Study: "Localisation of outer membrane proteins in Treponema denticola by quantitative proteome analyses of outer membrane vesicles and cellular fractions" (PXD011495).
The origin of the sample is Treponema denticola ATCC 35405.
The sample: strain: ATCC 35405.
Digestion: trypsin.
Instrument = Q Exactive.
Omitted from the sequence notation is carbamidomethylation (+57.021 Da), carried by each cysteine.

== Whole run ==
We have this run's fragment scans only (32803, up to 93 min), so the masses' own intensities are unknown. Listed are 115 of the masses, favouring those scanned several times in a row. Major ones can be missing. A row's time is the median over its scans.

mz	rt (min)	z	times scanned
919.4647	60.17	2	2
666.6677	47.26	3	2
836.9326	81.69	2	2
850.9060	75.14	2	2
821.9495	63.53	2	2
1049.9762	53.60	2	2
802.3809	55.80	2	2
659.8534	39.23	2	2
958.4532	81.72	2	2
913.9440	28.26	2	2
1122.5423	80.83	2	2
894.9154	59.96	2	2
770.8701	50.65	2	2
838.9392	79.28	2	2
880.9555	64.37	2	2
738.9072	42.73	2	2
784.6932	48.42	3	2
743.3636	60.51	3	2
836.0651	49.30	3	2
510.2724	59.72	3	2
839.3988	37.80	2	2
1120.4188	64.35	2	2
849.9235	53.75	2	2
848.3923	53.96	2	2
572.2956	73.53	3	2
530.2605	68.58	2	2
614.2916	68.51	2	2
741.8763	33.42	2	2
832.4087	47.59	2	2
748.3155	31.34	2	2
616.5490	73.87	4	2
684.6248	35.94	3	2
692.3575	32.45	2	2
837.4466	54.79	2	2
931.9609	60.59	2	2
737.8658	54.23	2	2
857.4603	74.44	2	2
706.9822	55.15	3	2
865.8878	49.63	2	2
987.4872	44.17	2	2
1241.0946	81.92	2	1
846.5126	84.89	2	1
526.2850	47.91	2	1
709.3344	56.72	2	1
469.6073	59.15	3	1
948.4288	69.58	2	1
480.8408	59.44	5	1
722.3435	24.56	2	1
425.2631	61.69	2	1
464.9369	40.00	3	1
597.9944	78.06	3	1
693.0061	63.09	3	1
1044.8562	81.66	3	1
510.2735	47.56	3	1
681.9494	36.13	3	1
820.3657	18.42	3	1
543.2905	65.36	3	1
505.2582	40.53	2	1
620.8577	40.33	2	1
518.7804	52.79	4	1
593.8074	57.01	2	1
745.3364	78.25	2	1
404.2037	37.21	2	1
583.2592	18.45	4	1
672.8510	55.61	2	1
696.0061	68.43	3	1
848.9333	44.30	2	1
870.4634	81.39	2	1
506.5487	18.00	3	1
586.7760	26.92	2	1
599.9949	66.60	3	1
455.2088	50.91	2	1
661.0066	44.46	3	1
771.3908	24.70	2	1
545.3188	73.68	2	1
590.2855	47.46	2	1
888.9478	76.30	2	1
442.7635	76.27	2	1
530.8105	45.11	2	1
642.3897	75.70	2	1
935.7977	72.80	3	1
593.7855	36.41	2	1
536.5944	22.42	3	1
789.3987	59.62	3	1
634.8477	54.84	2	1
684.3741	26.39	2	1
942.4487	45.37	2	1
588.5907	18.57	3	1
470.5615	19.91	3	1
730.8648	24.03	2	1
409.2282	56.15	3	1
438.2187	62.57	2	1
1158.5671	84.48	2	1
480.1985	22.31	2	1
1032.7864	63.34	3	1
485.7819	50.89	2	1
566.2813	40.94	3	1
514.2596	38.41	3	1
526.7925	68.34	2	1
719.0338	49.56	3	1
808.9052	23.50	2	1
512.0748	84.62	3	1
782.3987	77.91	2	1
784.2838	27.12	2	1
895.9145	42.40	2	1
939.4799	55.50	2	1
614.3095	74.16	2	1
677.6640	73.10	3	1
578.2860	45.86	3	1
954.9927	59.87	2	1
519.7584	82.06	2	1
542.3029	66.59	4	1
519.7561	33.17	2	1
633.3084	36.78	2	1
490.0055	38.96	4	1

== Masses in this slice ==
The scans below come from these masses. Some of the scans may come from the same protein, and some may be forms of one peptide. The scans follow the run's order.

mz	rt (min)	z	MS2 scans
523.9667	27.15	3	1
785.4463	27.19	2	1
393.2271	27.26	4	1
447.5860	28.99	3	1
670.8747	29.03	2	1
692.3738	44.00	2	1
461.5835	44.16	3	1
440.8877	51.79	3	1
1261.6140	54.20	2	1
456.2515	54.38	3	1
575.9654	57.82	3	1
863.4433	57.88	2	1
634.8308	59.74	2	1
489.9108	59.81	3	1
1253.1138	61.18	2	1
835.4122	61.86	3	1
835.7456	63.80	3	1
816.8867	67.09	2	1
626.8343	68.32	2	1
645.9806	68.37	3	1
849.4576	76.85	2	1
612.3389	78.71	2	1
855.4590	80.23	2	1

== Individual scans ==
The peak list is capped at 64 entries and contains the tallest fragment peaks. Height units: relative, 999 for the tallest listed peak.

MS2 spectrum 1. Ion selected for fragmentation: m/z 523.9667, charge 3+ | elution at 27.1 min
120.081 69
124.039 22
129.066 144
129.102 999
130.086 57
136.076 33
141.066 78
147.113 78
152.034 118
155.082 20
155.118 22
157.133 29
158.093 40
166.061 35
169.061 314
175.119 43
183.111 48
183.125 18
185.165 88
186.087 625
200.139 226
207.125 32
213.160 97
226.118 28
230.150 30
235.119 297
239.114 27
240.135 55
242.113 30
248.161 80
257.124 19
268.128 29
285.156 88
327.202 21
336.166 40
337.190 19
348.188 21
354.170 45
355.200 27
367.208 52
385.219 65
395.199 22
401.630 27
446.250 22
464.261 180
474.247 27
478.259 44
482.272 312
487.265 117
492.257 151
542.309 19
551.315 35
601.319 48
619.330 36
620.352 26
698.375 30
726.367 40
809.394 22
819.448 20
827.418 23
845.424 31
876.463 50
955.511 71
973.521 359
Match: GQVLAKPGSIHPHTK
P(correct): 99%
From: Elongation factor Tu (tuf, Q73PN3)
Ions assigned:
120.081 69 none
124.039 22 none
129.066 144 none
129.102 999 y1-H2O
130.086 57 y1-NH3
136.076 33 none
141.066 78 none
147.113 78 y1
152.034 118 none
155.082 20 int. PG
155.118 22 none
157.133 29 none
158.093 40 a2
166.061 35 none
169.061 314 b2-NH3
175.119 43 none
183.111 48 none
183.125 18 none
185.165 88 int. VL-CO
186.087 625 b2
200.139 226 int. AK
207.125 32 int. HP-CO
213.160 97 int. VL
226.118 28 none
230.150 30 y2-H2O
235.119 297 int. HP
239.114 27 int. HT
240.135 55 none
242.113 30 int. PGS
248.161 80 y2
257.124 19 none
268.128 29 b3-NH3
285.156 88 b3
327.202 21 none
336.166 40 int. PHT
337.190 19 none
348.188 21 none
354.170 45 none
355.200 27 int. PGSI
367.208 52 y3-H2O
385.219 65 y3
395.199 22 none
401.630 27 none
446.250 22 none
464.261 180 y4-H2O
474.247 27 none
478.259 44 y9-H2O++
482.272 312 y4
487.265 117 y9++
492.257 151 int. PGSIH
542.309 19 y10-H2O++
551.315 35 y10++
601.319 48 y5-H2O
619.330 36 y5
620.352 26 none
698.375 30 none
726.367 40 none
809.394 22 none
819.448 20 y7
827.418 23 none
845.424 31 none
876.463 50 y8
955.511 71 y9-H2O
973.521 359 y9

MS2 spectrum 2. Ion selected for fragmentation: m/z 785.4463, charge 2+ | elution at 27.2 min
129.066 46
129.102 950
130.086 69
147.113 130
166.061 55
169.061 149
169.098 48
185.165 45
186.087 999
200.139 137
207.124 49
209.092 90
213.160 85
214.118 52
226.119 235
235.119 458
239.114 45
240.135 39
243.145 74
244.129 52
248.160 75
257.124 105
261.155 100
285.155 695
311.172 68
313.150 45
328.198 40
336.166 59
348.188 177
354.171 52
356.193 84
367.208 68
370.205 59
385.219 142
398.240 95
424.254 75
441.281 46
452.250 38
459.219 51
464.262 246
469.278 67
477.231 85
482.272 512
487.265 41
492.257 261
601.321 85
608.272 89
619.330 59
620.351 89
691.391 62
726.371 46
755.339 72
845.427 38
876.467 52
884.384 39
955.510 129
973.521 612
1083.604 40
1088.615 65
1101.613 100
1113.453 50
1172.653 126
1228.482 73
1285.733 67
Same neutral mass as scan 1, at another charge and at about the same time. Recurring here: scan 1's y1, y2, y3, y4, y5, y8, y9 and y9++.
Match: GQVLAKPGSIHPHTK
P(correct): 99%
From: Elongation factor Tu (tuf, Q73PN3)
Ions assigned:
129.066 46 none
129.102 950 y1-H2O
130.086 69 y1-NH3
147.113 130 y1
166.061 55 none
169.061 149 b2-NH3
169.098 48 none
185.165 45 int. VL-CO
186.087 999 b2
200.139 137 int. AK
207.124 49 int. HP-CO
209.092 90 none
213.160 85 int. VL
214.118 52 none
226.119 235 none
235.119 458 int. HP
239.114 45 int. HT
240.135 39 none
243.145 74 none
244.129 52 none
248.160 75 y2
257.124 105 none
261.155 100 none
285.155 695 b3
311.172 68 none
313.150 45 none
328.198 40 none
336.166 59 int. PHT
348.188 177 none
354.171 52 none
356.193 84 none
367.208 68 y3-H2O
370.205 59 int. KPGS
385.219 142 y3
398.240 95 b4
424.254 75 none
441.281 46 a5
452.250 38 b5-NH3
459.219 51 none
464.262 246 y4-H2O
469.278 67 b5
477.231 85 none
482.272 512 y4
487.265 41 y9++
492.257 261 int. PGSIH
601.321 85 y5-H2O
608.272 89 none
619.330 59 y5
620.351 89 none
691.391 62 none
726.371 46 none
755.339 72 none
845.427 38 none
876.467 52 y8
884.384 39 none
955.510 129 y9-H2O
973.521 612 y9
1083.604 40 y10-H2O
1088.615 65 b11
1101.613 100 y10
1113.453 50 none
1172.653 126 y11
1228.482 73 none
1285.733 67 y12

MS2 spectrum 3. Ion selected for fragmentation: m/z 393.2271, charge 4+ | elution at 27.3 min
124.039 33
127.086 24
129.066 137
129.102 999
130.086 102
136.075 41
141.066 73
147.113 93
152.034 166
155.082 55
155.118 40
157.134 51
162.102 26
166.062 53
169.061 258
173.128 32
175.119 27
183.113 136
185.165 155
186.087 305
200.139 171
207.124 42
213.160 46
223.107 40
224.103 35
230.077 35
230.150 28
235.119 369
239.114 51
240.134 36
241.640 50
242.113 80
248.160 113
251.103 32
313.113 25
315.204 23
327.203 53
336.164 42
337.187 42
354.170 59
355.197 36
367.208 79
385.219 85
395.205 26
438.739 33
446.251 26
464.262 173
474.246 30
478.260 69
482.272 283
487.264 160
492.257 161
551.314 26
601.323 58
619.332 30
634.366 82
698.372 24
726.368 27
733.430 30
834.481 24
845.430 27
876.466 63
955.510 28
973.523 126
The same neutral mass as scan 1, at another charge and at about the same time. Shared peaks include that scan's y2, y3, y4, y5, y8, y9, y9++ and y10++.
Match: GQVLAKPGSIHPHTK
P(correct): 99%
From: Elongation factor Tu (tuf, Q73PN3)
Ions assigned:
124.039 33 none
127.086 24 none
129.066 137 none
129.102 999 y1-H2O
130.086 102 y1-NH3
136.075 41 none
141.066 73 none
147.113 93 y1
152.034 166 none
155.082 55 none
155.118 40 none
157.134 51 none
162.102 26 none
166.062 53 none
169.061 258 b2-NH3
173.128 32 none
175.119 27 none
183.113 136 none
185.165 155 none
186.087 305 b2
200.139 171 none
207.124 42 none
213.160 46 none
223.107 40 none
224.103 35 int. PGS-H2O
230.077 35 none
230.150 28 y2-H2O
235.119 369 none
239.114 51 none
240.134 36 none
241.640 50 y4++
242.113 80 int. PGS
248.160 113 y2
251.103 32 none
313.113 25 none
315.204 23 none
327.203 53 none
336.164 42 int. PHT
337.187 42 none
354.170 59 none
355.197 36 int. PGSI
367.208 79 y3-H2O
385.219 85 y3
395.205 26 int. GSIH
438.739 33 y8++
446.251 26 none
464.262 173 y4-H2O
474.246 30 none
478.260 69 y9-H2O++
482.272 283 y4
487.264 160 y9++
492.257 161 int. PGSIH
551.314 26 y10++
601.323 58 y5-H2O
619.332 30 y5
634.366 82 y12-H2O++
698.372 24 none
726.368 27 none
733.430 30 b8-H2O
834.481 24 none
845.430 27 none
876.466 63 y8
955.510 28 y9-H2O
973.523 126 y9

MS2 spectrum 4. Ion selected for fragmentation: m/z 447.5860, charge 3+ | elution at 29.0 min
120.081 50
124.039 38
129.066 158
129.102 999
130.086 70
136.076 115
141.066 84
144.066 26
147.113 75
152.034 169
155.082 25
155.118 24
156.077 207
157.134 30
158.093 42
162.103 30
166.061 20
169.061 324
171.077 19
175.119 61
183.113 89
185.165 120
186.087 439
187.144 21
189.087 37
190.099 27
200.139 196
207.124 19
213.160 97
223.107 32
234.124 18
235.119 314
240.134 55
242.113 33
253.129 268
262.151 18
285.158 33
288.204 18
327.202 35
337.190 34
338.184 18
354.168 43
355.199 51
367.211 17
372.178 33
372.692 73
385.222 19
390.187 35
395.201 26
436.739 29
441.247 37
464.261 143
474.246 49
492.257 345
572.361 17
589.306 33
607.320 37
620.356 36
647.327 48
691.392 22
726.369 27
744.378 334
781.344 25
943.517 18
Relative to scan 2, this peptide measures about 229.14 Da lighter. Recurring here: scan 2's b2 and b3. Moved by the same mass: scan 2's y3 to 156.08 (y1 here), y4 to 253.13 (y2 here), y5 to 390.19 (y3 here), y8 to 647.33 (y6 here), y9 to 744.38 (y7 here).
Match: GQVLAKPGSIHPH
P(correct): 99%
From: Elongation factor Tu (tuf, Q73PN3)
Ions assigned:
120.081 50 none
124.039 38 none
129.066 158 none
129.102 999 none
130.086 70 none
136.076 115 none
141.066 84 none
144.066 26 none
147.113 75 none
152.034 169 none
155.082 25 none
155.118 24 none
156.077 207 y1
157.134 30 none
158.093 42 a2
162.103 30 none
166.061 20 none
169.061 324 b2-NH3
171.077 19 none
175.119 61 none
183.113 89 none
185.165 120 none
186.087 439 b2
187.144 21 none
189.087 37 none
190.099 27 none
200.139 196 none
207.124 19 none
213.160 97 none
223.107 32 none
234.124 18 none
235.119 314 y2-H2O
240.134 55 none
242.113 33 int. PGS
253.129 268 y2
262.151 18 none
285.158 33 b3
288.204 18 none
327.202 35 none
337.190 34 none
338.184 18 int. SIH
354.168 43 none
355.199 51 int. PGSI
367.211 17 none
372.178 33 y3-H2O
372.692 73 y7++
385.222 19 none
390.187 35 y3
395.201 26 int. GSIH
436.739 29 y8++
441.247 37 none
464.261 143 none
474.246 49 none
492.257 345 int. PGSIH
572.361 17 none
589.306 33 int. PGSIHP
607.320 37 none
620.356 36 none
647.327 48 y6
691.392 22 none
726.369 27 y7-H2O
744.378 334 y7
781.344 25 none
943.517 18 y9

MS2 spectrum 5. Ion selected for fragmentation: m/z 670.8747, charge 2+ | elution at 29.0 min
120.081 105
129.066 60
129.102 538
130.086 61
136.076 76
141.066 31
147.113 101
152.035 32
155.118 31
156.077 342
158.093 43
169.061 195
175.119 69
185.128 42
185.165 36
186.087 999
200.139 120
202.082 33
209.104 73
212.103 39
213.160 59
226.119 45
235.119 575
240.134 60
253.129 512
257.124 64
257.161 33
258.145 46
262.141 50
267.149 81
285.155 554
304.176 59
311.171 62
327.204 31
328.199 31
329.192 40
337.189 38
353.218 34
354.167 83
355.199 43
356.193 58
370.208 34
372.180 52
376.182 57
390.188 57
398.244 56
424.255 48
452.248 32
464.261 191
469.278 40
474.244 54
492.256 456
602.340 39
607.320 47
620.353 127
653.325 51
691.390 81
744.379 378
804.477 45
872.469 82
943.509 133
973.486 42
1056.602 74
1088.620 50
Same neutral mass as scan 4, in a different charge state and at about the same time. The peaks in common include that scan's b2, b3, y1, y2, y3, y7 and y9.
Match: GQVLAKPGSIHPH
P(correct): 99%
From: Elongation factor Tu (tuf, Q73PN3)
Ions assigned:
120.081 105 none
129.066 60 none
129.102 538 none
130.086 61 none
136.076 76 none
141.066 31 none
147.113 101 none
152.035 32 none
155.118 31 none
156.077 342 y1
158.093 43 a2
169.061 195 b2-NH3
175.119 69 none
185.128 42 int. LA
185.165 36 int. VL-CO
186.087 999 b2
200.139 120 int. AK
202.082 33 none
209.104 73 none
212.103 39 none
213.160 59 int. VL
226.119 45 none
235.119 575 y2-H2O
240.134 60 int. GSI-H2O
253.129 512 y2
257.124 64 none
257.161 33 a3
258.145 46 int. GSI
262.141 50 none
267.149 81 b3-H2O
285.155 554 b3
304.176 59 none
311.171 62 none
327.204 31 none
328.199 31 none
329.192 40 none
337.189 38 none
353.218 34 none
354.167 83 none
355.199 43 int. PGSI
356.193 58 none
370.208 34 int. KPGS
372.180 52 y3-H2O
376.182 57 none
390.188 57 y3
398.244 56 b4
424.255 48 none
452.248 32 b5-NH3
464.261 191 none
469.278 40 b5
474.244 54 none
492.256 456 int. PGSIH
602.340 39 none
607.320 47 none
620.353 127 none
653.325 51 none
691.390 81 none
744.379 378 y7
804.477 45 none
872.469 82 y8
943.509 133 y9
973.486 42 none
1056.602 74 y10
1088.620 50 b11

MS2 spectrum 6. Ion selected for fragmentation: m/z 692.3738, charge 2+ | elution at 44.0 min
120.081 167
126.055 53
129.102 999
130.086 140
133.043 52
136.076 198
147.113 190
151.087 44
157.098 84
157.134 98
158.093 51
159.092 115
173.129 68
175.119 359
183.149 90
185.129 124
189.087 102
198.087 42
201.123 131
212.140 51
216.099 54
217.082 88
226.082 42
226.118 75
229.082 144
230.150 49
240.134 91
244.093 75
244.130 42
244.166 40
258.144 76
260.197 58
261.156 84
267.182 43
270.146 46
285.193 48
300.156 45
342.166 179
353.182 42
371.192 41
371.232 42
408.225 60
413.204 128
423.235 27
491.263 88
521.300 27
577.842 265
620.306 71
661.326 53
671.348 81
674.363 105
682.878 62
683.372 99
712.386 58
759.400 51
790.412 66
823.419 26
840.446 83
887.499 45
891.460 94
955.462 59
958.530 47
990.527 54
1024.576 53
Match: KTVVTGIEM(+15.99)FNK picked at isotope +1
P(correct): 85%
From: Elongation factor Tu (tuf, Q73PN3)
Ions assigned:
120.081 167 imm. F
126.055 53 none
129.102 999 y1-H2O
130.086 140 y1-NH3
133.043 52 none
136.076 198 none
147.113 190 y1
151.087 44 none
157.098 84 none
157.134 98 none
158.093 51 none
159.092 115 none
173.129 68 none
175.119 359 none
183.149 90 none
185.129 124 none
189.087 102 none
198.087 42 none
201.123 131 none
212.140 51 b2-H2O
216.099 54 none
217.082 88 none
226.082 42 none
226.118 75 none
229.082 144 none
230.150 49 b2
240.134 91 none
244.093 75 none
244.130 42 y2-NH3
244.166 40 none
258.144 76 none
260.197 58 none
261.156 84 y2
267.182 43 none
270.146 46 none
285.193 48 none
300.156 45 none
342.166 179 none
353.182 42 none
371.192 41 none
371.232 42 none
408.225 60 y3
413.204 128 none
423.235 27 none
491.263 88 y4-CH4SO
521.300 27 none
577.842 265 none
620.306 71 y5-CH4SO
661.326 53 none
671.348 81 none
674.363 105 none
682.878 62 none
683.372 99 none
712.386 58 none
759.400 51 none
790.412 66 y7-CH4SO
823.419 26 none
840.446 83 none
887.499 45 none
891.460 94 y8-CH4SO
955.462 59 y8
958.530 47 none
990.527 54 y9-CH4SO
1024.576 53 none

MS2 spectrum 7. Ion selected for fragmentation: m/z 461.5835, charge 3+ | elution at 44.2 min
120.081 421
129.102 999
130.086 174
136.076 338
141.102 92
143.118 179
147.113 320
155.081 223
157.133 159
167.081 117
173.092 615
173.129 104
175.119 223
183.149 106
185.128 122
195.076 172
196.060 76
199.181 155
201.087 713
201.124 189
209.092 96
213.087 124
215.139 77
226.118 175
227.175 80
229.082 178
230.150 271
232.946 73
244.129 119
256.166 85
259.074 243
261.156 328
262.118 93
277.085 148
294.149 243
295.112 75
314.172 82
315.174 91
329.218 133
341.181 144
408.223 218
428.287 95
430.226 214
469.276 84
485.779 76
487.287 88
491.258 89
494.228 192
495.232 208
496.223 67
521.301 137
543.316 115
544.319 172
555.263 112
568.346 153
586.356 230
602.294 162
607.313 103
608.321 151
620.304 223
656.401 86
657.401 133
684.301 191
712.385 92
Match: KTVVTGIEM(+15.99)FNK
P(correct): 99%
From: Elongation factor Tu (tuf, Q73PN3)
Ions assigned:
120.081 421 imm. F
129.102 999 y1-H2O
130.086 174 y1-NH3
136.076 338 none
141.102 92 none
143.118 179 none
147.113 320 y1
155.081 223 none
157.133 159 none
167.081 117 none
173.092 615 none
173.129 104 none
175.119 223 none
183.149 106 none
185.128 122 none
195.076 172 none
196.060 76 none
199.181 155 none
201.087 713 none
201.124 189 none
209.092 96 none
213.087 124 none
215.139 77 none
226.118 175 none
227.175 80 none
229.082 178 none
230.150 271 b2
232.946 73 none
244.129 119 y2-NH3
256.166 85 b5-H2O++
259.074 243 none
261.156 328 y2
262.118 93 none
277.085 148 none
294.149 243 none
295.112 75 none
314.172 82 none
315.174 91 none
329.218 133 b3
341.181 144 none
408.223 218 y3
428.287 95 b4
430.226 214 none
469.276 84 none
485.779 76 none
487.287 88 none
491.258 89 y4-CH4SO
494.228 192 none
495.232 208 none
496.223 67 none
521.301 137 none
543.316 115 none
544.319 172 none
555.263 112 y4
568.346 153 b6-H2O
586.356 230 b6
602.294 162 none
607.313 103 none
608.321 151 none
620.304 223 y5-CH4SO
656.401 86 none
657.401 133 none
684.301 191 y5
712.385 92 none

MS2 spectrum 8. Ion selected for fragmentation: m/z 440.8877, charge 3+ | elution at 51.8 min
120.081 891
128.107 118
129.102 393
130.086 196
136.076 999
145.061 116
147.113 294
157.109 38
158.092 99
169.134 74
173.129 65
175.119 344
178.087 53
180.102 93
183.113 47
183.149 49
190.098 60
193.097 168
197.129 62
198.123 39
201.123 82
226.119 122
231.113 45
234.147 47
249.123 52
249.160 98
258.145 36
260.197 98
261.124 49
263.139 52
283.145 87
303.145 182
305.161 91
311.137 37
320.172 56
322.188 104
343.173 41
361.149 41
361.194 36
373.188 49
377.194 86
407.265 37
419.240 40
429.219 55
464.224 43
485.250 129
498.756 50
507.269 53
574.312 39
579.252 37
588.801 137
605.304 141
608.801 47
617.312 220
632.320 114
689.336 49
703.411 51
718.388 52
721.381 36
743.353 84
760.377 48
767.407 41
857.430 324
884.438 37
Match: SGYRPQFYFR
P(correct): 99%
From: Elongation factor Tu (tuf, Q73PN3)
Ions assigned:
120.081 891 imm. F
128.107 118 none
129.102 393 none
130.086 196 none
136.076 999 imm. Y
145.061 116 b2
147.113 294 none
157.109 38 y1-H2O
158.092 99 y1-NH3
169.134 74 none
173.129 65 none
175.119 344 y1
178.087 53 none
180.102 93 none
183.113 47 none
183.149 49 none
190.098 60 none
193.097 168 none
197.129 62 none
198.123 39 int. PQ-CO
201.123 82 none
226.119 122 int. PQ
231.113 45 none
234.147 47 none
249.123 52 none
249.160 98 none
258.145 36 none
260.197 98 none
261.124 49 none
263.139 52 none
283.145 87 int. FY-CO
303.145 182 none
305.161 91 y2-NH3
311.137 37 int. FY
320.172 56 int. YR
322.188 104 y2
343.173 41 none
361.149 41 none
361.194 36 none
373.188 49 int. PQF
377.194 86 int. GYR
407.265 37 none
419.240 40 none
429.219 55 y6++
464.224 43 b4
485.250 129 y3
498.756 50 y7-NH3++
507.269 53 y7++
574.312 39 none
579.252 37 none
588.801 137 y8++
605.304 141 none
608.801 47 y9-NH3++
617.312 220 y9++
632.320 114 y4
689.336 49 b6
703.411 51 none
718.388 52 none
721.381 36 none
743.353 84 y5-NH3
760.377 48 y5
767.407 41 none
857.430 324 y6
884.438 37 none

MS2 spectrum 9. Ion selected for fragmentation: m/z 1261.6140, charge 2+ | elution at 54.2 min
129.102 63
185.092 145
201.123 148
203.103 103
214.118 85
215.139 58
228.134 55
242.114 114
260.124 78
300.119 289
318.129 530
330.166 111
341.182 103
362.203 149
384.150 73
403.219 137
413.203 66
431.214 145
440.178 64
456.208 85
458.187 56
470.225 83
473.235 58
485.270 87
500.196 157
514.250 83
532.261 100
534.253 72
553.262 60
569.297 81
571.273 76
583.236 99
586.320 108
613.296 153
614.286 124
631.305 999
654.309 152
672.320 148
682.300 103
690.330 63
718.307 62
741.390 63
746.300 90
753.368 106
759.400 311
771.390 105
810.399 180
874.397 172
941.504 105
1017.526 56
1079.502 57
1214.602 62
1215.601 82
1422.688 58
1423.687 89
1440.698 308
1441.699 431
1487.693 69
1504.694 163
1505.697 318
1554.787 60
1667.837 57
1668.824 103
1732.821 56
Match: TTDITGTVNLPEGTDM(+15.99)VKPGDNTK picked at isotope +2
P(correct): 85%
From: Elongation factor Tu (tuf, Q73PN3)
Ions assigned:
129.102 63 y1-H2O
185.092 145 b2-H2O
201.123 148 int. TV
203.103 103 b2
214.118 85 int. VN
215.139 58 int. IT
228.134 55 int. NL
242.114 114 int. TGT-H2O
260.124 78 int. TGT
300.119 289 b3-H2O
318.129 530 b3
330.166 111 int. TDI
341.182 103 none
362.203 149 y3
384.150 73 int. PGDN
403.219 137 a4
413.203 66 b4-H2O
431.214 145 b4
440.178 64 none
456.208 85 none
458.187 56 none
470.225 83 none
473.235 58 none
485.270 87 none
500.196 157 int. PEGTD
514.250 83 b5-H2O
532.261 100 b5
534.253 72 y5
553.262 60 none
569.297 81 none
571.273 76 b6-H2O
583.236 99 none
586.320 108 none
613.296 153 y6-H2O
614.286 124 none
631.305 999 y6
654.309 152 none
672.320 148 b7-H2O
682.300 103 none
690.330 63 b7
718.307 62 none
741.390 63 y7-H2O
746.300 90 none
753.368 106 none
759.400 311 y7
771.390 105 b8-H2O
810.399 180 none
874.397 172 none
941.504 105 y9-CH4SO
1017.526 56 none
1079.502 57 none
1214.602 62 y12-CH4SO
1215.601 82 y12-CH4SO isotope
1422.688 58 none
1423.687 89 none
1440.698 308 y14-CH4SO
1441.699 431 y14-CH4SO isotope
1487.693 69 none
1504.694 163 y14
1505.697 318 y14 isotope
1554.787 60 none
1667.837 57 none
1668.824 103 none
1732.821 56 none

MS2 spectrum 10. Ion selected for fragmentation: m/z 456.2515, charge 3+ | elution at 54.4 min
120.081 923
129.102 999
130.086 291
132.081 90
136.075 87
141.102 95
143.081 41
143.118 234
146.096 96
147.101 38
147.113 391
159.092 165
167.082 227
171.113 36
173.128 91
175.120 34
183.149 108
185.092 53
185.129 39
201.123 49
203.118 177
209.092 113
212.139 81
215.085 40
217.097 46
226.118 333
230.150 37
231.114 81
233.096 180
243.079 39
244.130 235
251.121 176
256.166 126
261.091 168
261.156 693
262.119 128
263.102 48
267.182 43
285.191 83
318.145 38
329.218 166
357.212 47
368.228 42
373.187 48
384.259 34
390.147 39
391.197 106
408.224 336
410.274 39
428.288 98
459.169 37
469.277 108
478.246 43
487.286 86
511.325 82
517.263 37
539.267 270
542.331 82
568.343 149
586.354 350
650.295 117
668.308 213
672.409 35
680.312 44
Relative to scan 7, the neutral mass is about 16.00 Da lighter. The peaks in common include that scan's b2, b3, b4, b6, y1, y2 and y3. Shifted by that mass: scan 7's y4 to 539.27, y5 to 668.31.
Match: KTVVTGIEMFNK
P(correct): 99%
From: Elongation factor Tu (tuf, Q73PN3)
Ions assigned:
120.081 923 imm. F
129.102 999 y1-H2O
130.086 291 y1-NH3
132.081 90 none
136.075 87 none
141.102 95 none
143.081 41 none
143.118 234 int. GI-CO
146.096 96 none
147.101 38 none
147.113 391 y1
159.092 165 none
167.082 227 none
171.113 36 int. GI
173.128 91 int. TV-CO
175.120 34 none
183.149 108 none
185.092 53 none
185.129 39 none
201.123 49 int. TV
203.118 177 none
209.092 113 none
212.139 81 b2-H2O
215.085 40 none
217.097 46 none
226.118 333 none
230.150 37 b2
231.114 81 none
233.096 180 int. EM-CO
243.079 39 int. EM-H2O
244.130 235 y2-NH3
251.121 176 none
256.166 126 b5-H2O++
261.091 168 int. EM
261.156 693 y2
262.119 128 int. FN
263.102 48 none
267.182 43 none
285.191 83 none
318.145 38 none
329.218 166 b3
357.212 47 int. VVTG
368.228 42 none
373.187 48 none
384.259 34 none
390.147 39 none
391.197 106 y6++
408.224 336 y3
410.274 39 b4-H2O
428.288 98 b4
459.169 37 none
469.277 108 none
478.246 43 none
487.286 86 none
511.325 82 b5-H2O
517.263 37 none
539.267 270 y4
542.331 82 none
568.343 149 b6-H2O
586.354 350 b6
650.295 117 y5-H2O
668.308 213 y5
672.409 35 none
680.312 44 none

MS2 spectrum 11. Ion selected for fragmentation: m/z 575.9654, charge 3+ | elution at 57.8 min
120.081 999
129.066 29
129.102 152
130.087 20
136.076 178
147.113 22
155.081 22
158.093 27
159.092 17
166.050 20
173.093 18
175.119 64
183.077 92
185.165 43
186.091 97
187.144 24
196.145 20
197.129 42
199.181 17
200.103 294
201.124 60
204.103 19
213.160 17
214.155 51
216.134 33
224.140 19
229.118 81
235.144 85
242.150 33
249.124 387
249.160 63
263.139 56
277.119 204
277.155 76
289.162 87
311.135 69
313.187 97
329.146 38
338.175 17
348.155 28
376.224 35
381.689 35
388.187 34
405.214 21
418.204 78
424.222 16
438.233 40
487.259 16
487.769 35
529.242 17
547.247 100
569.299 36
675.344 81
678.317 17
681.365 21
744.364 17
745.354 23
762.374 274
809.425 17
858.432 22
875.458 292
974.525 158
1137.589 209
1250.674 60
Match: FEAQIYVLSKEEGGR
P(correct): 99%
From: Elongation factor Tu (tuf, Q73PN3)
Ions assigned:
120.081 999 imm. F
129.066 29 none
129.102 152 none
130.087 20 none
136.076 178 imm. Y
147.113 22 none
155.081 22 none
158.093 27 y1-NH3
159.092 17 none
166.050 20 none
173.093 18 none
175.119 64 y1
183.077 92 none
185.165 43 int. VL-CO
186.091 97 none
187.144 24 none
196.145 20 none
197.129 42 none
199.181 17 none
200.103 294 int. AQ
201.124 60 int. LS
204.103 19 none
213.160 17 int. VL
214.155 51 int. QI-CO
216.134 33 int. SK
224.140 19 none
229.118 81 none
235.144 85 int. YV-CO
242.150 33 int. QI
249.124 387 a2
249.160 63 int. IY-CO
263.139 56 int. YV
277.119 204 b2
277.155 76 int. IY
289.162 87 y3
311.135 69 int. EAQ-H2O
313.187 97 int. AQI
329.146 38 int. EAQ
338.175 17 y6++
348.155 28 b3
376.224 35 int. IYV
381.689 35 y7++
388.187 34 none
405.214 21 int. QIY
418.204 78 y4
424.222 16 none
438.233 40 y8++
487.259 16 none
487.769 35 y9++
529.242 17 y5-H2O
547.247 100 y5
569.299 36 y10++
675.344 81 y6
678.317 17 none
681.365 21 none
744.364 17 y7-H2O
745.354 23 y7-NH3
762.374 274 y7
809.425 17 none
858.432 22 y8-NH3
875.458 292 y8
974.525 158 y9
1137.589 209 y10
1250.674 60 y11

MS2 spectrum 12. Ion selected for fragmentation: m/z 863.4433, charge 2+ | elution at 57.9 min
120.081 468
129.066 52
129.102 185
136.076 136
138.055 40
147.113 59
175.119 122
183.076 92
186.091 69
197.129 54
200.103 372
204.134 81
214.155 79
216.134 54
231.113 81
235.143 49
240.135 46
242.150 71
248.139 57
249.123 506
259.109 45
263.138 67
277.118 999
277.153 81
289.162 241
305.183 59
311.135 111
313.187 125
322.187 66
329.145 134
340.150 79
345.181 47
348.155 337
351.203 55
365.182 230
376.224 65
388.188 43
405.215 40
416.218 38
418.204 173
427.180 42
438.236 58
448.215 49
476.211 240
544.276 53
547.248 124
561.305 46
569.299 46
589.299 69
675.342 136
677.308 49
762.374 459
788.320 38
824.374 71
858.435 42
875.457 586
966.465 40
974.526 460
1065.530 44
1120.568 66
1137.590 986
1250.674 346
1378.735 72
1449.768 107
Same neutral mass as scan 11, at another charge and at about the same time. Shared peaks include scan 11's y6, y7, y8, y8++, y9, y10, y10++ and y11.
Match: FEAQIYVLSKEEGGR
P(correct): 99%
From: Elongation factor Tu (tuf, Q73PN3)
Ions assigned:
120.081 468 imm. F
129.066 52 none
129.102 185 none
136.076 136 imm. Y
138.055 40 none
147.113 59 none
175.119 122 y1
183.076 92 none
186.091 69 none
197.129 54 none
200.103 372 int. AQ
204.134 81 none
214.155 79 int. QI-CO
216.134 54 int. SK
231.113 81 none
235.143 49 int. YV-CO
240.135 46 none
242.150 71 int. QI
248.139 57 none
249.123 506 a2
259.109 45 b2-H2O
263.138 67 int. YV
277.118 999 b2
277.153 81 int. IY
289.162 241 y3
305.183 59 none
311.135 111 int. EAQ-H2O
313.187 125 int. AQI
322.187 66 none
329.145 134 int. EAQ
340.150 79 none
345.181 47 none
348.155 337 b3
351.203 55 none
365.182 230 none
376.224 65 int. IYV
388.188 43 none
405.215 40 int. QIY
416.218 38 none
418.204 173 y4
427.180 42 none
438.236 58 y8++
448.215 49 none
476.211 240 b4
544.276 53 none
547.248 124 y5
561.305 46 a5
569.299 46 y10++
589.299 69 b5
675.342 136 y6
677.308 49 none
762.374 459 y7
788.320 38 none
824.374 71 none
858.435 42 y8-NH3
875.457 586 y8
966.465 40 none
974.526 460 y9
1065.530 44 none
1120.568 66 y10-NH3
1137.590 986 y10
1250.674 346 y11
1378.735 72 y12
1449.768 107 y13

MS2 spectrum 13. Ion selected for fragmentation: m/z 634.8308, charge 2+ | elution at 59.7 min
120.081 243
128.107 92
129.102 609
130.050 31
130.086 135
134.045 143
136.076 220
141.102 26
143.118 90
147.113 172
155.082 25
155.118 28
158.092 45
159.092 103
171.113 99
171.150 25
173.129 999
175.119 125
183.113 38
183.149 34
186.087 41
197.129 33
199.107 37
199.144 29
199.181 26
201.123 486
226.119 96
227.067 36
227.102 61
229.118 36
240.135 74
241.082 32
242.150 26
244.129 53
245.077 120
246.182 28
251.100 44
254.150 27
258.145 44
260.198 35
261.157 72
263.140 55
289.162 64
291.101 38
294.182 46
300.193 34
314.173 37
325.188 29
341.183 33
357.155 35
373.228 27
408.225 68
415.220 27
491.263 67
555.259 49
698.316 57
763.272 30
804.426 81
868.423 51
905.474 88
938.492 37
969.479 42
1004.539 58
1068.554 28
Compared with scan 7, this peptide measures about 114.08 Da lighter. The peaks in common include scan 7's y1, y2, y3 and y4.
Match: TVVTGIE(+14.02)M(+15.99)FNK
P(correct): 90%
From: Elongation factor Tu (tuf, Q73PN3)
Ions assigned:
120.081 243 imm. F
128.107 92 none
129.102 609 y1-H2O
130.050 31 none
130.086 135 y1-NH3
134.045 143 none
136.076 220 none
141.102 26 none
143.118 90 int. GI-CO
147.113 172 y1
155.082 25 none
155.118 28 none
158.092 45 none
159.092 103 none
171.113 99 int. GI
171.150 25 int. VV-CO
173.129 999 a2
175.119 125 none
183.113 38 b2-H2O
183.149 34 none
186.087 41 none
197.129 33 none
199.107 37 none
199.144 29 int. VV
199.181 26 none
201.123 486 b2
226.119 96 none
227.067 36 none
227.102 61 none
229.118 36 none
240.135 74 int. VTG-H2O
241.082 32 none
242.150 26 none
244.129 53 y2-NH3
245.077 120 none
246.182 28 none
251.100 44 none
254.150 27 none
258.145 44 int. VTG
260.198 35 none
261.157 72 y2
263.140 55 none
289.162 64 none
291.101 38 int. E(+14.02)M(+15.99)
294.182 46 none
300.193 34 b3
314.173 37 int. GIE(+14.02)
325.188 29 none
341.183 33 none
357.155 35 none
373.228 27 none
408.225 68 y3
415.220 27 int. TGIE(+14.02)
491.263 67 y4-CH4SO
555.259 49 y4
698.316 57 y5
763.272 30 none
804.426 81 y7-CH4SO
868.423 51 y7
905.474 88 y8-CH4SO
938.492 37 none
969.479 42 y8
1004.539 58 y9-CH4SO
1068.554 28 y9

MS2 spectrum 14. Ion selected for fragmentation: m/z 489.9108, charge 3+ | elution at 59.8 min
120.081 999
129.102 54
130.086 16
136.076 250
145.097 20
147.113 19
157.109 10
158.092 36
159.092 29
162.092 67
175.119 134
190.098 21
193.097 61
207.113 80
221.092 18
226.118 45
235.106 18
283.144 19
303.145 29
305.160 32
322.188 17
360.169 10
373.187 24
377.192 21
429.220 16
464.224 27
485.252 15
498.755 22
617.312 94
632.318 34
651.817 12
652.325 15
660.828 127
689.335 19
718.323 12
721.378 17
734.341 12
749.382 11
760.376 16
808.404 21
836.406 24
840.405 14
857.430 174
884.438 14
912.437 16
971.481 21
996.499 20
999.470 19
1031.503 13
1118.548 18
Compared with scan 8, this peptide measures about 147.07 Da heavier. The peaks in common include scan 8's y1, y2, y3, y4, y5, y6, y6++ and y9++. Shifted by that mass: scan 8's b6 to 836.41 (b7 here).
Match: FSGYRPQFYFR
P(correct): 99%
From: Elongation factor Tu (tuf, Q73PN3)
Ions assigned:
120.081 999 imm. F
129.102 54 none
130.086 16 none
136.076 250 imm. Y
145.097 20 none
147.113 19 none
157.109 10 y1-H2O
158.092 36 y1-NH3
159.092 29 none
162.092 67 none
175.119 134 y1
190.098 21 none
193.097 61 int. GY-CO
207.113 80 a2
221.092 18 int. GY
226.118 45 int. PQ
235.106 18 b2
283.144 19 none
303.145 29 none
305.160 32 y2-NH3
322.188 17 y2
360.169 10 none
373.187 24 int. PQF
377.192 21 int. GYR
429.220 16 y6++
464.224 27 int. SGYR
485.252 15 y3
498.755 22 y7-NH3++
617.312 94 y9++
632.318 34 y4
651.817 12 y10-H2O++
652.325 15 none
660.828 127 y10++
689.335 19 none
718.323 12 none
721.378 17 none
734.341 12 none
749.382 11 none
760.376 16 y5
808.404 21 none
836.406 24 b7
840.405 14 y6-NH3
857.430 174 y6
884.438 14 none
912.437 16 none
971.481 21 none
996.499 20 y7-NH3
999.470 19 none
1031.503 13 none
1118.548 18 none

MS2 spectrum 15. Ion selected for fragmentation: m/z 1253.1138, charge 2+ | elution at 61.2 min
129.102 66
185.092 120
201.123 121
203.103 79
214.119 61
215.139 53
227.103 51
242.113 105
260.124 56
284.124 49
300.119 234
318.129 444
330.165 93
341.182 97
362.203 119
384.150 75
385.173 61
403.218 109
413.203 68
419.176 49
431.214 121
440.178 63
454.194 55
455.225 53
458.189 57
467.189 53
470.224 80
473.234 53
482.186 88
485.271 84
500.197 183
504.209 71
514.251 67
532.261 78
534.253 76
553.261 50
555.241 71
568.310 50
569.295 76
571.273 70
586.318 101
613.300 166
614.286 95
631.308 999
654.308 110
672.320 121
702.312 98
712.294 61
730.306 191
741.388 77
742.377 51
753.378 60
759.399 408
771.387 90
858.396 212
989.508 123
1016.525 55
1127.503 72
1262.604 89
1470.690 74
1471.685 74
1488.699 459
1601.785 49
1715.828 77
Match: TTDITGTVNLPEGTDMVKPGDNTK picked at isotope +1
P(correct): 99%
From: Elongation factor Tu (tuf, Q73PN3)
Ions assigned:
129.102 66 y1-H2O
185.092 120 b2-H2O
201.123 121 int. TV
203.103 79 b2
214.119 61 int. VN
215.139 53 int. IT
227.103 51 int. PE
242.113 105 int. TGT-H2O
260.124 56 int. TGT
284.124 49 int. PEG
300.119 234 b3-H2O
318.129 444 b3
330.165 93 int. TDI
341.182 97 none
362.203 119 y3
384.150 75 int. PGDN
385.173 61 int. PEGT
403.218 109 a4
413.203 68 b4-H2O
419.176 49 none
431.214 121 b4
440.178 63 none
454.194 55 none
455.225 53 none
458.189 57 none
467.189 53 none
470.224 80 none
473.234 53 none
482.186 88 none
485.271 84 none
500.197 183 int. PEGTD
504.209 71 none
514.251 67 b5-H2O
532.261 78 b5
534.253 76 y5
553.261 50 none
555.241 71 none
568.310 50 none
569.295 76 none
571.273 70 b6-H2O
586.318 101 none
613.300 166 none
614.286 95 none
631.308 999 y6
654.308 110 none
672.320 121 b7-H2O
702.312 98 none
712.294 61 none
730.306 191 none
741.388 77 y7-H2O
742.377 51 y7-NH3
753.378 60 none
759.399 408 y7
771.387 90 b8-H2O
858.396 212 none
989.508 123 y9
1016.525 55 b10
1127.503 72 none
1262.604 89 y12
1470.690 74 y14-H2O
1471.685 74 y14-NH3
1488.699 459 y14
1601.785 49 y15
1715.828 77 y16

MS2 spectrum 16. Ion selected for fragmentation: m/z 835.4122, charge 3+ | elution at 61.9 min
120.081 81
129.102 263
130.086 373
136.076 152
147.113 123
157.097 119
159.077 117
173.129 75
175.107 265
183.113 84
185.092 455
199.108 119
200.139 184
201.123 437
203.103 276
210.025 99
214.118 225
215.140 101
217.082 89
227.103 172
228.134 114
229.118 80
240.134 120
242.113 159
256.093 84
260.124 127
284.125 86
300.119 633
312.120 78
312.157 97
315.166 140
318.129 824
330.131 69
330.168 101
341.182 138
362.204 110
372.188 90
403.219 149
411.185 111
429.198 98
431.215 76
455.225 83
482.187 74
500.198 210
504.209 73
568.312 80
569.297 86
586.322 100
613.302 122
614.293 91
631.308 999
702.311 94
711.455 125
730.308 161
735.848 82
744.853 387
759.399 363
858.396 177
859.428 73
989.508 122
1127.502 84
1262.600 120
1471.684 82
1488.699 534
Match: TTDITGTVNLPEGTDMVKPGDNTK
P(correct): 90%
From: Elongation factor Tu (tuf, Q73PN3)
Ions assigned:
120.081 81 none
129.102 263 y1-H2O
130.086 373 y1-NH3
136.076 152 none
147.113 123 y1
157.097 119 none
159.077 117 int. TG
173.129 75 int. TV-CO
175.107 265 a2
183.113 84 int. TV-H2O
185.092 455 b2-H2O
199.108 119 int. PE-CO
200.139 184 int. NL-CO
201.123 437 int. TV
203.103 276 b2
210.025 99 none
214.118 225 int. VN
215.140 101 int. IT
217.082 89 int. TD
227.103 172 int. PE
228.134 114 int. NL
229.118 80 int. DI
240.134 120 none
242.113 159 int. TGT-H2O
256.093 84 none
260.124 127 int. TGT
284.125 86 int. PEG
300.119 633 b3-H2O
312.120 78 none
312.157 97 int. TDI-H2O
315.166 140 int. TVN
318.129 824 b3
330.131 69 none
330.168 101 int. TDI
341.182 138 none
362.204 110 y3
372.188 90 int. GTVN
403.219 149 a4
411.185 111 none
429.198 98 none
431.215 76 b4
455.225 83 none
482.187 74 none
500.198 210 int. PEGTD
504.209 73 none
568.312 80 none
569.297 86 none
586.322 100 none
613.302 122 none
614.293 91 none
631.308 999 y6
702.311 94 none
711.455 125 none
730.308 161 none
735.848 82 y14-H2O++
744.853 387 y14++
759.399 363 y7
858.396 177 none
859.428 73 none
989.508 122 y9
1127.502 84 none
1262.600 120 y12
1471.684 82 y14-NH3
1488.699 534 y14

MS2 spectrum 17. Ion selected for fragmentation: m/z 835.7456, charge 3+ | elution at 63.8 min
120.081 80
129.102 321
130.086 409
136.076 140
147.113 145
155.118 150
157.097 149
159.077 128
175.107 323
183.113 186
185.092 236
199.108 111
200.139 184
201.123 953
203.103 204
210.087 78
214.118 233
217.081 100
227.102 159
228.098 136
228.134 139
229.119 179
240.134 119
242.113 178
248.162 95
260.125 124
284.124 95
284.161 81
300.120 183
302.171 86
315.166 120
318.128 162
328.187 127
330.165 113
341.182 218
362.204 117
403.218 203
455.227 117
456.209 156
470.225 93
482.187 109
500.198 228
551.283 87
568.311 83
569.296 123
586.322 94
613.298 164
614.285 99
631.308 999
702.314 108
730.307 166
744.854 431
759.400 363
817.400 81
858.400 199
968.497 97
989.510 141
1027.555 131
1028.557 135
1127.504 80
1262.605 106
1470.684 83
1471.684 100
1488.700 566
Match: TTDITGTVNLPEGTDMVKPGDNTK picked at isotope +1
P(correct): 90%
From: Elongation factor Tu (tuf, Q73PN3)
Ions assigned:
120.081 80 none
129.102 321 y1-H2O
130.086 409 y1-NH3
136.076 140 none
147.113 145 y1
155.118 150 none
157.097 149 none
159.077 128 int. TG
175.107 323 a2
183.113 186 int. TV-H2O
185.092 236 b2-H2O
199.108 111 int. PE-CO
200.139 184 int. NL-CO
201.123 953 int. TV
203.103 204 b2
210.087 78 none
214.118 233 int. VN
217.081 100 int. TD
227.102 159 int. PE
228.098 136 none
228.134 139 int. NL
229.119 179 int. DI
240.134 119 none
242.113 178 int. TGT-H2O
248.162 95 y2
260.125 124 int. TGT
284.124 95 int. PEG
284.161 81 none
300.120 183 b3-H2O
302.171 86 none
315.166 120 int. TVN
318.128 162 b3
328.187 127 none
330.165 113 int. TDI
341.182 218 none
362.204 117 y3
403.218 203 none
455.227 117 none
456.209 156 none
470.225 93 none
482.187 109 none
500.198 228 int. PEGTD
551.283 87 none
568.311 83 none
569.296 123 none
586.322 94 none
613.298 164 y6-H2O
614.285 99 none
631.308 999 y6
702.314 108 none
730.307 166 none
744.854 431 y14++
759.400 363 y7
817.400 81 none
858.400 199 none
968.497 97 none
989.510 141 y9
1027.555 131 none
1028.557 135 none
1127.504 80 none
1262.605 106 y12
1470.684 83 y14-H2O
1471.684 100 y14-NH3
1488.700 566 y14

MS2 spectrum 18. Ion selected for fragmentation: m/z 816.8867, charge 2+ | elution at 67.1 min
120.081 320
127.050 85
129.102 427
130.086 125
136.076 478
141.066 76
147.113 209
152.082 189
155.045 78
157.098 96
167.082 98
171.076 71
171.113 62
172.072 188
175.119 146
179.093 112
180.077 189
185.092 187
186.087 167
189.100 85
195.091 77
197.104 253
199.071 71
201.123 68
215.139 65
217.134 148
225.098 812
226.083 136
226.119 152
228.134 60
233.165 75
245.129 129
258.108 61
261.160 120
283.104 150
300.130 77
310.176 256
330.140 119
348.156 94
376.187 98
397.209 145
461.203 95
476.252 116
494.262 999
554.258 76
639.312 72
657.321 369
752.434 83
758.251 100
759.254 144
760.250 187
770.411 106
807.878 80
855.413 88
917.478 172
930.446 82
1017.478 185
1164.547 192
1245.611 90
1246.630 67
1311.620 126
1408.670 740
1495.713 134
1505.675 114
Match: HSPFFSGYRPQFY
P(correct): 99%
From: Elongation factor Tu (tuf, Q73PN3)
Ions assigned:
120.081 320 imm. F
127.050 85 none
129.102 427 none
130.086 125 none
136.076 478 imm. Y
141.066 76 none
147.113 209 none
152.082 189 none
155.045 78 none
157.098 96 none
167.082 98 none
171.076 71 none
171.113 62 none
172.072 188 none
175.119 146 none
179.093 112 none
180.077 189 none
185.092 187 none
186.087 167 none
189.100 85 none
195.091 77 none
197.104 253 a2
199.071 71 none
201.123 68 none
215.139 65 none
217.134 148 none
225.098 812 b2
226.083 136 none
226.119 152 none
228.134 60 none
233.165 75 none
245.129 129 none
258.108 61 none
261.160 120 none
283.104 150 none
300.130 77 none
310.176 256 none
330.140 119 none
348.156 94 none
376.187 98 none
397.209 145 none
461.203 95 none
476.252 116 none
494.262 999 none
554.258 76 y4
639.312 72 none
657.321 369 none
752.434 83 none
758.251 100 none
759.254 144 none
760.250 187 none
770.411 106 none
807.878 80 precursor-H2O++
855.413 88 none
917.478 172 none
930.446 82 y7
1017.478 185 y8
1164.547 192 y9
1245.611 90 none
1246.630 67 none
1311.620 126 y10
1408.670 740 y11
1495.713 134 y12
1505.675 114 none

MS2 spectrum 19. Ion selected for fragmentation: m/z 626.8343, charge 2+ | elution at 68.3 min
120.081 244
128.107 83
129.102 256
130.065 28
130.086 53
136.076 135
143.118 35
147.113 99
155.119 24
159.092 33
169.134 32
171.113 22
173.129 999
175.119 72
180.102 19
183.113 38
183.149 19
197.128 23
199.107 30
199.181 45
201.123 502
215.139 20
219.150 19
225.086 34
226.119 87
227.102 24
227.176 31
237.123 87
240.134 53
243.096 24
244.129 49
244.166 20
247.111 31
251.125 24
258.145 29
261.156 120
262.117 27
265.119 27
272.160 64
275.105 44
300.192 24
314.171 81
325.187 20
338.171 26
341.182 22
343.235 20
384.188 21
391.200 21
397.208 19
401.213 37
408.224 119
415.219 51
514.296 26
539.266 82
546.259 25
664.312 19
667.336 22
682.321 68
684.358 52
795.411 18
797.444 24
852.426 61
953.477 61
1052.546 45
Relative to scan 13, this peptide measures about 15.99 Da lighter. The peaks in common include that scan's b2, b3, y1, y2 and y3. Moved by the same mass: scan 13's y4 to 539.27, y5 to 682.32, y7 to 852.43, y8 to 953.48, y9 to 1052.55.
Match: TVVTGIE(+14.02)MFNK
P(correct): 90%
From: Elongation factor Tu (tuf, Q73PN3)
Ions assigned:
120.081 244 imm. F
128.107 83 none
129.102 256 y1-H2O
130.065 28 none
130.086 53 y1-NH3
136.076 135 none
143.118 35 int. GI-CO
147.113 99 y1
155.119 24 none
159.092 33 none
169.134 32 none
171.113 22 int. GI
173.129 999 a2
175.119 72 none
180.102 19 none
183.113 38 b2-H2O
183.149 19 none
197.128 23 none
199.107 30 none
199.181 45 none
201.123 502 b2
215.139 20 none
219.150 19 none
225.086 34 none
226.119 87 none
227.102 24 none
227.176 31 none
237.123 87 none
240.134 53 int. VTG-H2O
243.096 24 none
244.129 49 y2-NH3
244.166 20 none
247.111 31 int. E(+14.02)M-CO
251.125 24 none
258.145 29 int. VTG
261.156 120 y2
262.117 27 int. FN
265.119 27 none
272.160 64 int. TGI
275.105 44 int. E(+14.02)M
300.192 24 b3
314.171 81 int. GIE(+14.02)
325.187 20 none
338.171 26 none
341.182 22 none
343.235 20 none
384.188 21 none
391.200 21 y3-NH3
397.208 19 none
401.213 37 none
408.224 119 y3
415.219 51 int. TGIE(+14.02)
514.296 26 none
539.266 82 y4
546.259 25 none
664.312 19 y5-H2O
667.336 22 none
682.321 68 y5
684.358 52 none
795.411 18 y6
797.444 24 none
852.426 61 y7
953.477 61 y8
1052.546 45 y9

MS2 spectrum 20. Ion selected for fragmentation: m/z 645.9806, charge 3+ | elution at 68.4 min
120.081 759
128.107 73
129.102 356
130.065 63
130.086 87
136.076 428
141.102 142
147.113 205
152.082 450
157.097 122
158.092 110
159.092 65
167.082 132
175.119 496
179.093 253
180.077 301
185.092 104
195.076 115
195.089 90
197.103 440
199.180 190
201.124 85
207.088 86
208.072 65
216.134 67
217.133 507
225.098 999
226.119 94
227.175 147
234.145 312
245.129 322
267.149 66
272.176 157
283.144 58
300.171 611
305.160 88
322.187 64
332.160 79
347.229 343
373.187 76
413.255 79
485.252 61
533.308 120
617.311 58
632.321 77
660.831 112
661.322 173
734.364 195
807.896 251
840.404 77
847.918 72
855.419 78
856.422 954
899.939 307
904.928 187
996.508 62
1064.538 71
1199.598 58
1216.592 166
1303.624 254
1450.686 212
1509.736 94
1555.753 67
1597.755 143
Relative to scan 14, the neutral mass is about 468.21 Da heavier. Shared peaks include that scan's y1, y2, y3, y4, y9++ and y10++.
Match: HSPFFSGYRPQFYFR
P(correct): 99%
From: Elongation factor Tu (tuf, Q73PN3)
Ions assigned:
120.081 759 imm. F
128.107 73 none
129.102 356 none
130.065 63 none
130.086 87 none
136.076 428 imm. Y
141.102 142 none
147.113 205 none
152.082 450 none
157.097 122 int. SP-CO
158.092 110 y1-NH3
159.092 65 none
167.082 132 int. SP-H2O
175.119 496 y1
179.093 253 none
180.077 301 none
185.092 104 int. SP
195.076 115 none
195.089 90 none
197.103 440 a2
199.180 190 none
201.124 85 none
207.088 86 b2-H2O
208.072 65 none
216.134 67 none
217.133 507 int. PF-CO
225.098 999 b2
226.119 94 int. PQ
227.175 147 none
234.145 312 none
245.129 322 int. PF
267.149 66 none
272.176 157 none
283.144 58 none
300.171 611 none
305.160 88 y2-NH3
322.187 64 y2
332.160 79 int. SPF
347.229 343 none
373.187 76 int. PQF
413.255 79 none
485.252 61 y3
533.308 120 none
617.311 58 y9++
632.321 77 y4
660.831 112 y10++
661.322 173 none
734.364 195 y11++
807.896 251 y12++
840.404 77 y6-NH3
847.918 72 y13-NH3++
855.419 78 none
856.422 954 y13++
899.939 307 y14++
904.928 187 none
996.508 62 y7-NH3
1064.538 71 none
1199.598 58 none
1216.592 166 y9-NH3
1303.624 254 y10-NH3
1450.686 212 y11-NH3
1509.736 94 none
1555.753 67 none
1597.755 143 y12-NH3

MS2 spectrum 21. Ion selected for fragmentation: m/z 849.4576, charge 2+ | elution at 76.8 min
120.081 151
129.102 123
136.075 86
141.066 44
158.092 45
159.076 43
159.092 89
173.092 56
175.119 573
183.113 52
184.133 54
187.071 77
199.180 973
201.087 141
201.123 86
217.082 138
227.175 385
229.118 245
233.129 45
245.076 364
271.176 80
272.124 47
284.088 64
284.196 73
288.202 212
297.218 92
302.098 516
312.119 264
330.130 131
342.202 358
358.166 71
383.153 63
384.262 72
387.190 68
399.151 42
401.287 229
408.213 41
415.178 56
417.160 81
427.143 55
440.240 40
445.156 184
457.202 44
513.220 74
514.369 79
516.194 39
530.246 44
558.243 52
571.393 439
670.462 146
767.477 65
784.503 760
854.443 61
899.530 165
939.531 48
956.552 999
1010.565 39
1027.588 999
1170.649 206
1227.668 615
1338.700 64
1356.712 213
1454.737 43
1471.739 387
Match: LLDEGE(+14.02)AGDNVGLLLR
P(correct): 90%
From: Elongation factor Tu (tuf, Q73PN3)
Ions assigned:
120.081 151 none
129.102 123 none
136.075 86 none
141.066 44 none
158.092 45 y1-NH3
159.076 43 int. EG-CO
159.092 89 none
173.092 56 int. GE(+14.02)-CO
175.119 573 y1
183.113 52 none
184.133 54 none
187.071 77 int. EG
199.180 973 a2
201.087 141 int. GE(+14.02)
201.123 86 int. LD-CO
217.082 138 int. DE-CO
227.175 385 b2
229.118 245 int. LD
233.129 45 none
245.076 364 int. DE
271.176 80 y2-NH3
272.124 47 int. GE(+14.02)A
284.088 64 int. DEG-H2O
284.196 73 int. GLL
288.202 212 y2
297.218 92 none
302.098 516 int. DEG
312.119 264 int. EGE(+14.02)-H2O
330.130 131 int. EGE(+14.02)
342.202 358 b3
358.166 71 none
383.153 63 none
384.262 72 y3-NH3
387.190 68 none
399.151 42 none
401.287 229 y3
408.213 41 none
415.178 56 none
417.160 81 none
427.143 55 none
440.240 40 none
445.156 184 int. DEGE(+14.02)
457.202 44 none
513.220 74 none
514.369 79 y4
516.194 39 none
530.246 44 none
558.243 52 none
571.393 439 y5
670.462 146 y6
767.477 65 y7-NH3
784.503 760 y7
854.443 61 none
899.530 165 y8
939.531 48 y9-NH3
956.552 999 y9
1010.565 39 y10-NH3
1027.588 999 y10
1170.649 206 y11
1227.668 615 y12
1338.700 64 y13-H2O
1356.712 213 y13
1454.737 43 none
1471.739 387 y14

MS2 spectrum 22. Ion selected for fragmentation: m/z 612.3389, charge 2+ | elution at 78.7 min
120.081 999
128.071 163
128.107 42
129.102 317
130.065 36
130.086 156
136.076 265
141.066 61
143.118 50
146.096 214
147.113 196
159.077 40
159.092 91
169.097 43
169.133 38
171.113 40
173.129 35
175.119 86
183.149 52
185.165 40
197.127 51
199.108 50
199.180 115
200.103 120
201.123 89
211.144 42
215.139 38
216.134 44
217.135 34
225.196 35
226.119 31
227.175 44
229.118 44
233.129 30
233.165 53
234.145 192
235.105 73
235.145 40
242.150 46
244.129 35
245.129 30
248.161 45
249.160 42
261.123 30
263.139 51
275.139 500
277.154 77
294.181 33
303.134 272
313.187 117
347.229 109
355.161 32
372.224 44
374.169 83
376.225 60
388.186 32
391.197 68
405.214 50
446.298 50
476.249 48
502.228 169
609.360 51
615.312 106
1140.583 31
Match: (+26.02)-FEAQIYVLSK
P(correct): 90%
From: Elongation factor Tu (tuf, Q73PN3)
Ions assigned:
120.081 999 imm. F
128.071 163 none
128.107 42 none
129.102 317 y1-H2O
130.065 36 none
130.086 156 y1-NH3
136.076 265 imm. Y
141.066 61 none
143.118 50 none
146.096 214 a1
147.113 196 y1
159.077 40 none
159.092 91 none
169.097 43 none
169.133 38 none
171.113 40 none
173.129 35 int. LS-CO
175.119 86 none
183.149 52 none
185.165 40 none
197.127 51 none
199.108 50 none
199.180 115 none
200.103 120 int. AQ
201.123 89 int. LS
211.144 42 none
215.139 38 none
216.134 44 y2-H2O
217.135 34 none
225.196 35 none
226.119 31 none
227.175 44 none
229.118 44 none
233.129 30 none
233.165 53 none
234.145 192 y2
235.105 73 none
235.145 40 int. YV-CO
242.150 46 int. QI
244.129 35 none
245.129 30 none
248.161 45 none
249.160 42 int. IY-CO
261.123 30 none
263.139 51 int. YV
275.139 500 a2
277.154 77 int. IY
294.181 33 none
303.134 272 b2
313.187 117 int. AQI
347.229 109 y3
355.161 32 none
372.224 44 none
374.169 83 b3
376.225 60 int. IYV
388.186 32 none
391.197 68 none
405.214 50 int. QIY
446.298 50 y4
476.249 48 int. AQIY
502.228 169 b4
609.360 51 y5
615.312 106 b5
1140.583 31 none

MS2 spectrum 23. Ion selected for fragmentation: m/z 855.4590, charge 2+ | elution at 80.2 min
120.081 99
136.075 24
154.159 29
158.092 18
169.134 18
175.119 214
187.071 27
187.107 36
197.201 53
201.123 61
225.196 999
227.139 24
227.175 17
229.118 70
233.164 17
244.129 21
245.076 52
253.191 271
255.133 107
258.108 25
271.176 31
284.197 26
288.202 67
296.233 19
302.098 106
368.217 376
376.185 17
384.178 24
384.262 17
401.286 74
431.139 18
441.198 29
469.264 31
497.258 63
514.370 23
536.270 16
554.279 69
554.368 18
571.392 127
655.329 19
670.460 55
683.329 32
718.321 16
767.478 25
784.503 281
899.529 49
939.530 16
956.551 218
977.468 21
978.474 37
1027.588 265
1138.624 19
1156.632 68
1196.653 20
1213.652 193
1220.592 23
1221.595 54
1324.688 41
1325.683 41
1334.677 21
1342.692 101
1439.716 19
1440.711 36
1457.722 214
Compared with scan 21, this peptide measures about 12.00 Da heavier. The peaks in common include scan 21's y3, y4, y5, y6, y7, y8, y9 and y10.
Match: (+26.02)-LLDEGEAGDNVGLLLR
P(correct): 80%
From: Elongation factor Tu (tuf, Q73PN3), if the peptide is right
Ions assigned:
120.081 99 none
136.075 24 none
154.159 29 none
158.092 18 y1-NH3
169.134 18 none
175.119 214 y1
187.071 27 int. EG
187.107 36 none
197.201 53 none
201.123 61 int. LD-CO
225.196 999 a2
227.139 24 none
227.175 17 int. LL
229.118 70 int. LD
233.164 17 none
244.129 21 none
245.076 52 int. DE
253.191 271 b2
255.133 107 none
258.108 25 int. GEA
271.176 31 y2-NH3
284.197 26 int. GLL
288.202 67 y2
296.233 19 none
302.098 106 int. DEG
368.217 376 b3
376.185 17 none
384.178 24 none
384.262 17 y3-NH3
401.286 74 y3
431.139 18 int. DEGE
441.198 29 none
469.264 31 a4
497.258 63 b4
514.370 23 y4
536.270 16 b5-H2O
554.279 69 b5
554.368 18 y5-NH3
571.392 127 y5
655.329 19 a6
670.460 55 y6
683.329 32 b6
718.321 16 none
767.478 25 y7-NH3
784.503 281 y7
899.529 49 y8
939.530 16 y9-NH3
956.551 218 y9
977.468 21 none
978.474 37 none
1027.588 265 y10
1138.624 19 y11-H2O
1156.632 68 y11
1196.653 20 none
1213.652 193 y12
1220.592 23 none
1221.595 54 none
1324.688 41 y13-H2O
1325.683 41 y13-H2O isotope
1334.677 21 none
1342.692 101 y13
1439.716 19 y14-H2O
1440.711 36 none
1457.722 214 y14

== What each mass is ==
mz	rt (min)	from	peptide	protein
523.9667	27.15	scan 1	GQVLAKPGSIHPHTK	tuf
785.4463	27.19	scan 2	GQVLAKPGSIHPHTK	tuf
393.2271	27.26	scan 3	GQVLAKPGSIHPHTK	tuf
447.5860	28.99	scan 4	GQVLAKPGSIHPH	tuf
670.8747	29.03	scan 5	GQVLAKPGSIHPH	tuf
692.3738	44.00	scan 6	KTVVTGIEM(+15.99)FNK picked at isotope +1	tuf
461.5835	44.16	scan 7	KTVVTGIEM(+15.99)FNK	tuf
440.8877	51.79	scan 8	SGYRPQFYFR	tuf
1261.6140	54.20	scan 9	TTDITGTVNLPEGTDM(+15.99)VKPGDNTK picked at isotope +2	tuf
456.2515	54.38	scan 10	KTVVTGIEMFNK	tuf
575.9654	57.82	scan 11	FEAQIYVLSKEEGGR	tuf
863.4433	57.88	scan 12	FEAQIYVLSKEEGGR	tuf
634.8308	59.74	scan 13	TVVTGIE(+14.02)M(+15.99)FNK	tuf
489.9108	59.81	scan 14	FSGYRPQFYFR	tuf
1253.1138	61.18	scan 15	TTDITGTVNLPEGTDMVKPGDNTK picked at isotope +1	tuf
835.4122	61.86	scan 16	TTDITGTVNLPEGTDMVKPGDNTK	tuf
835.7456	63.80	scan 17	TTDITGTVNLPEGTDMVKPGDNTK picked at isotope +1	tuf
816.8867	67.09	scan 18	HSPFFSGYRPQFY	tuf
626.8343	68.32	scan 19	TVVTGIE(+14.02)MFNK	tuf
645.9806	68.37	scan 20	HSPFFSGYRPQFYFR	tuf
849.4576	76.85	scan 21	LLDEGE(+14.02)AGDNVGLLLR	tuf
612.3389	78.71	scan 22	(+26.02)-FEAQIYVLSK	tuf
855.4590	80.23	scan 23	(+26.02)-LLDEGEAGDNVGLLLR (uncertain)	tuf, if the peptide is right

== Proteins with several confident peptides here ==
- Scans 1, 2, 3, 4, 5, 6, 7, 8, 9, 10, 11, 12, 13, 14, 15, 16, 17, 18, 19, 20, 21 and 22: 12 peptides of Elongation factor Tu (tuf, Q73PN3). These scans cover residues 254-281 and 291-359 of its 395 residues. Scan 23 may belong here too.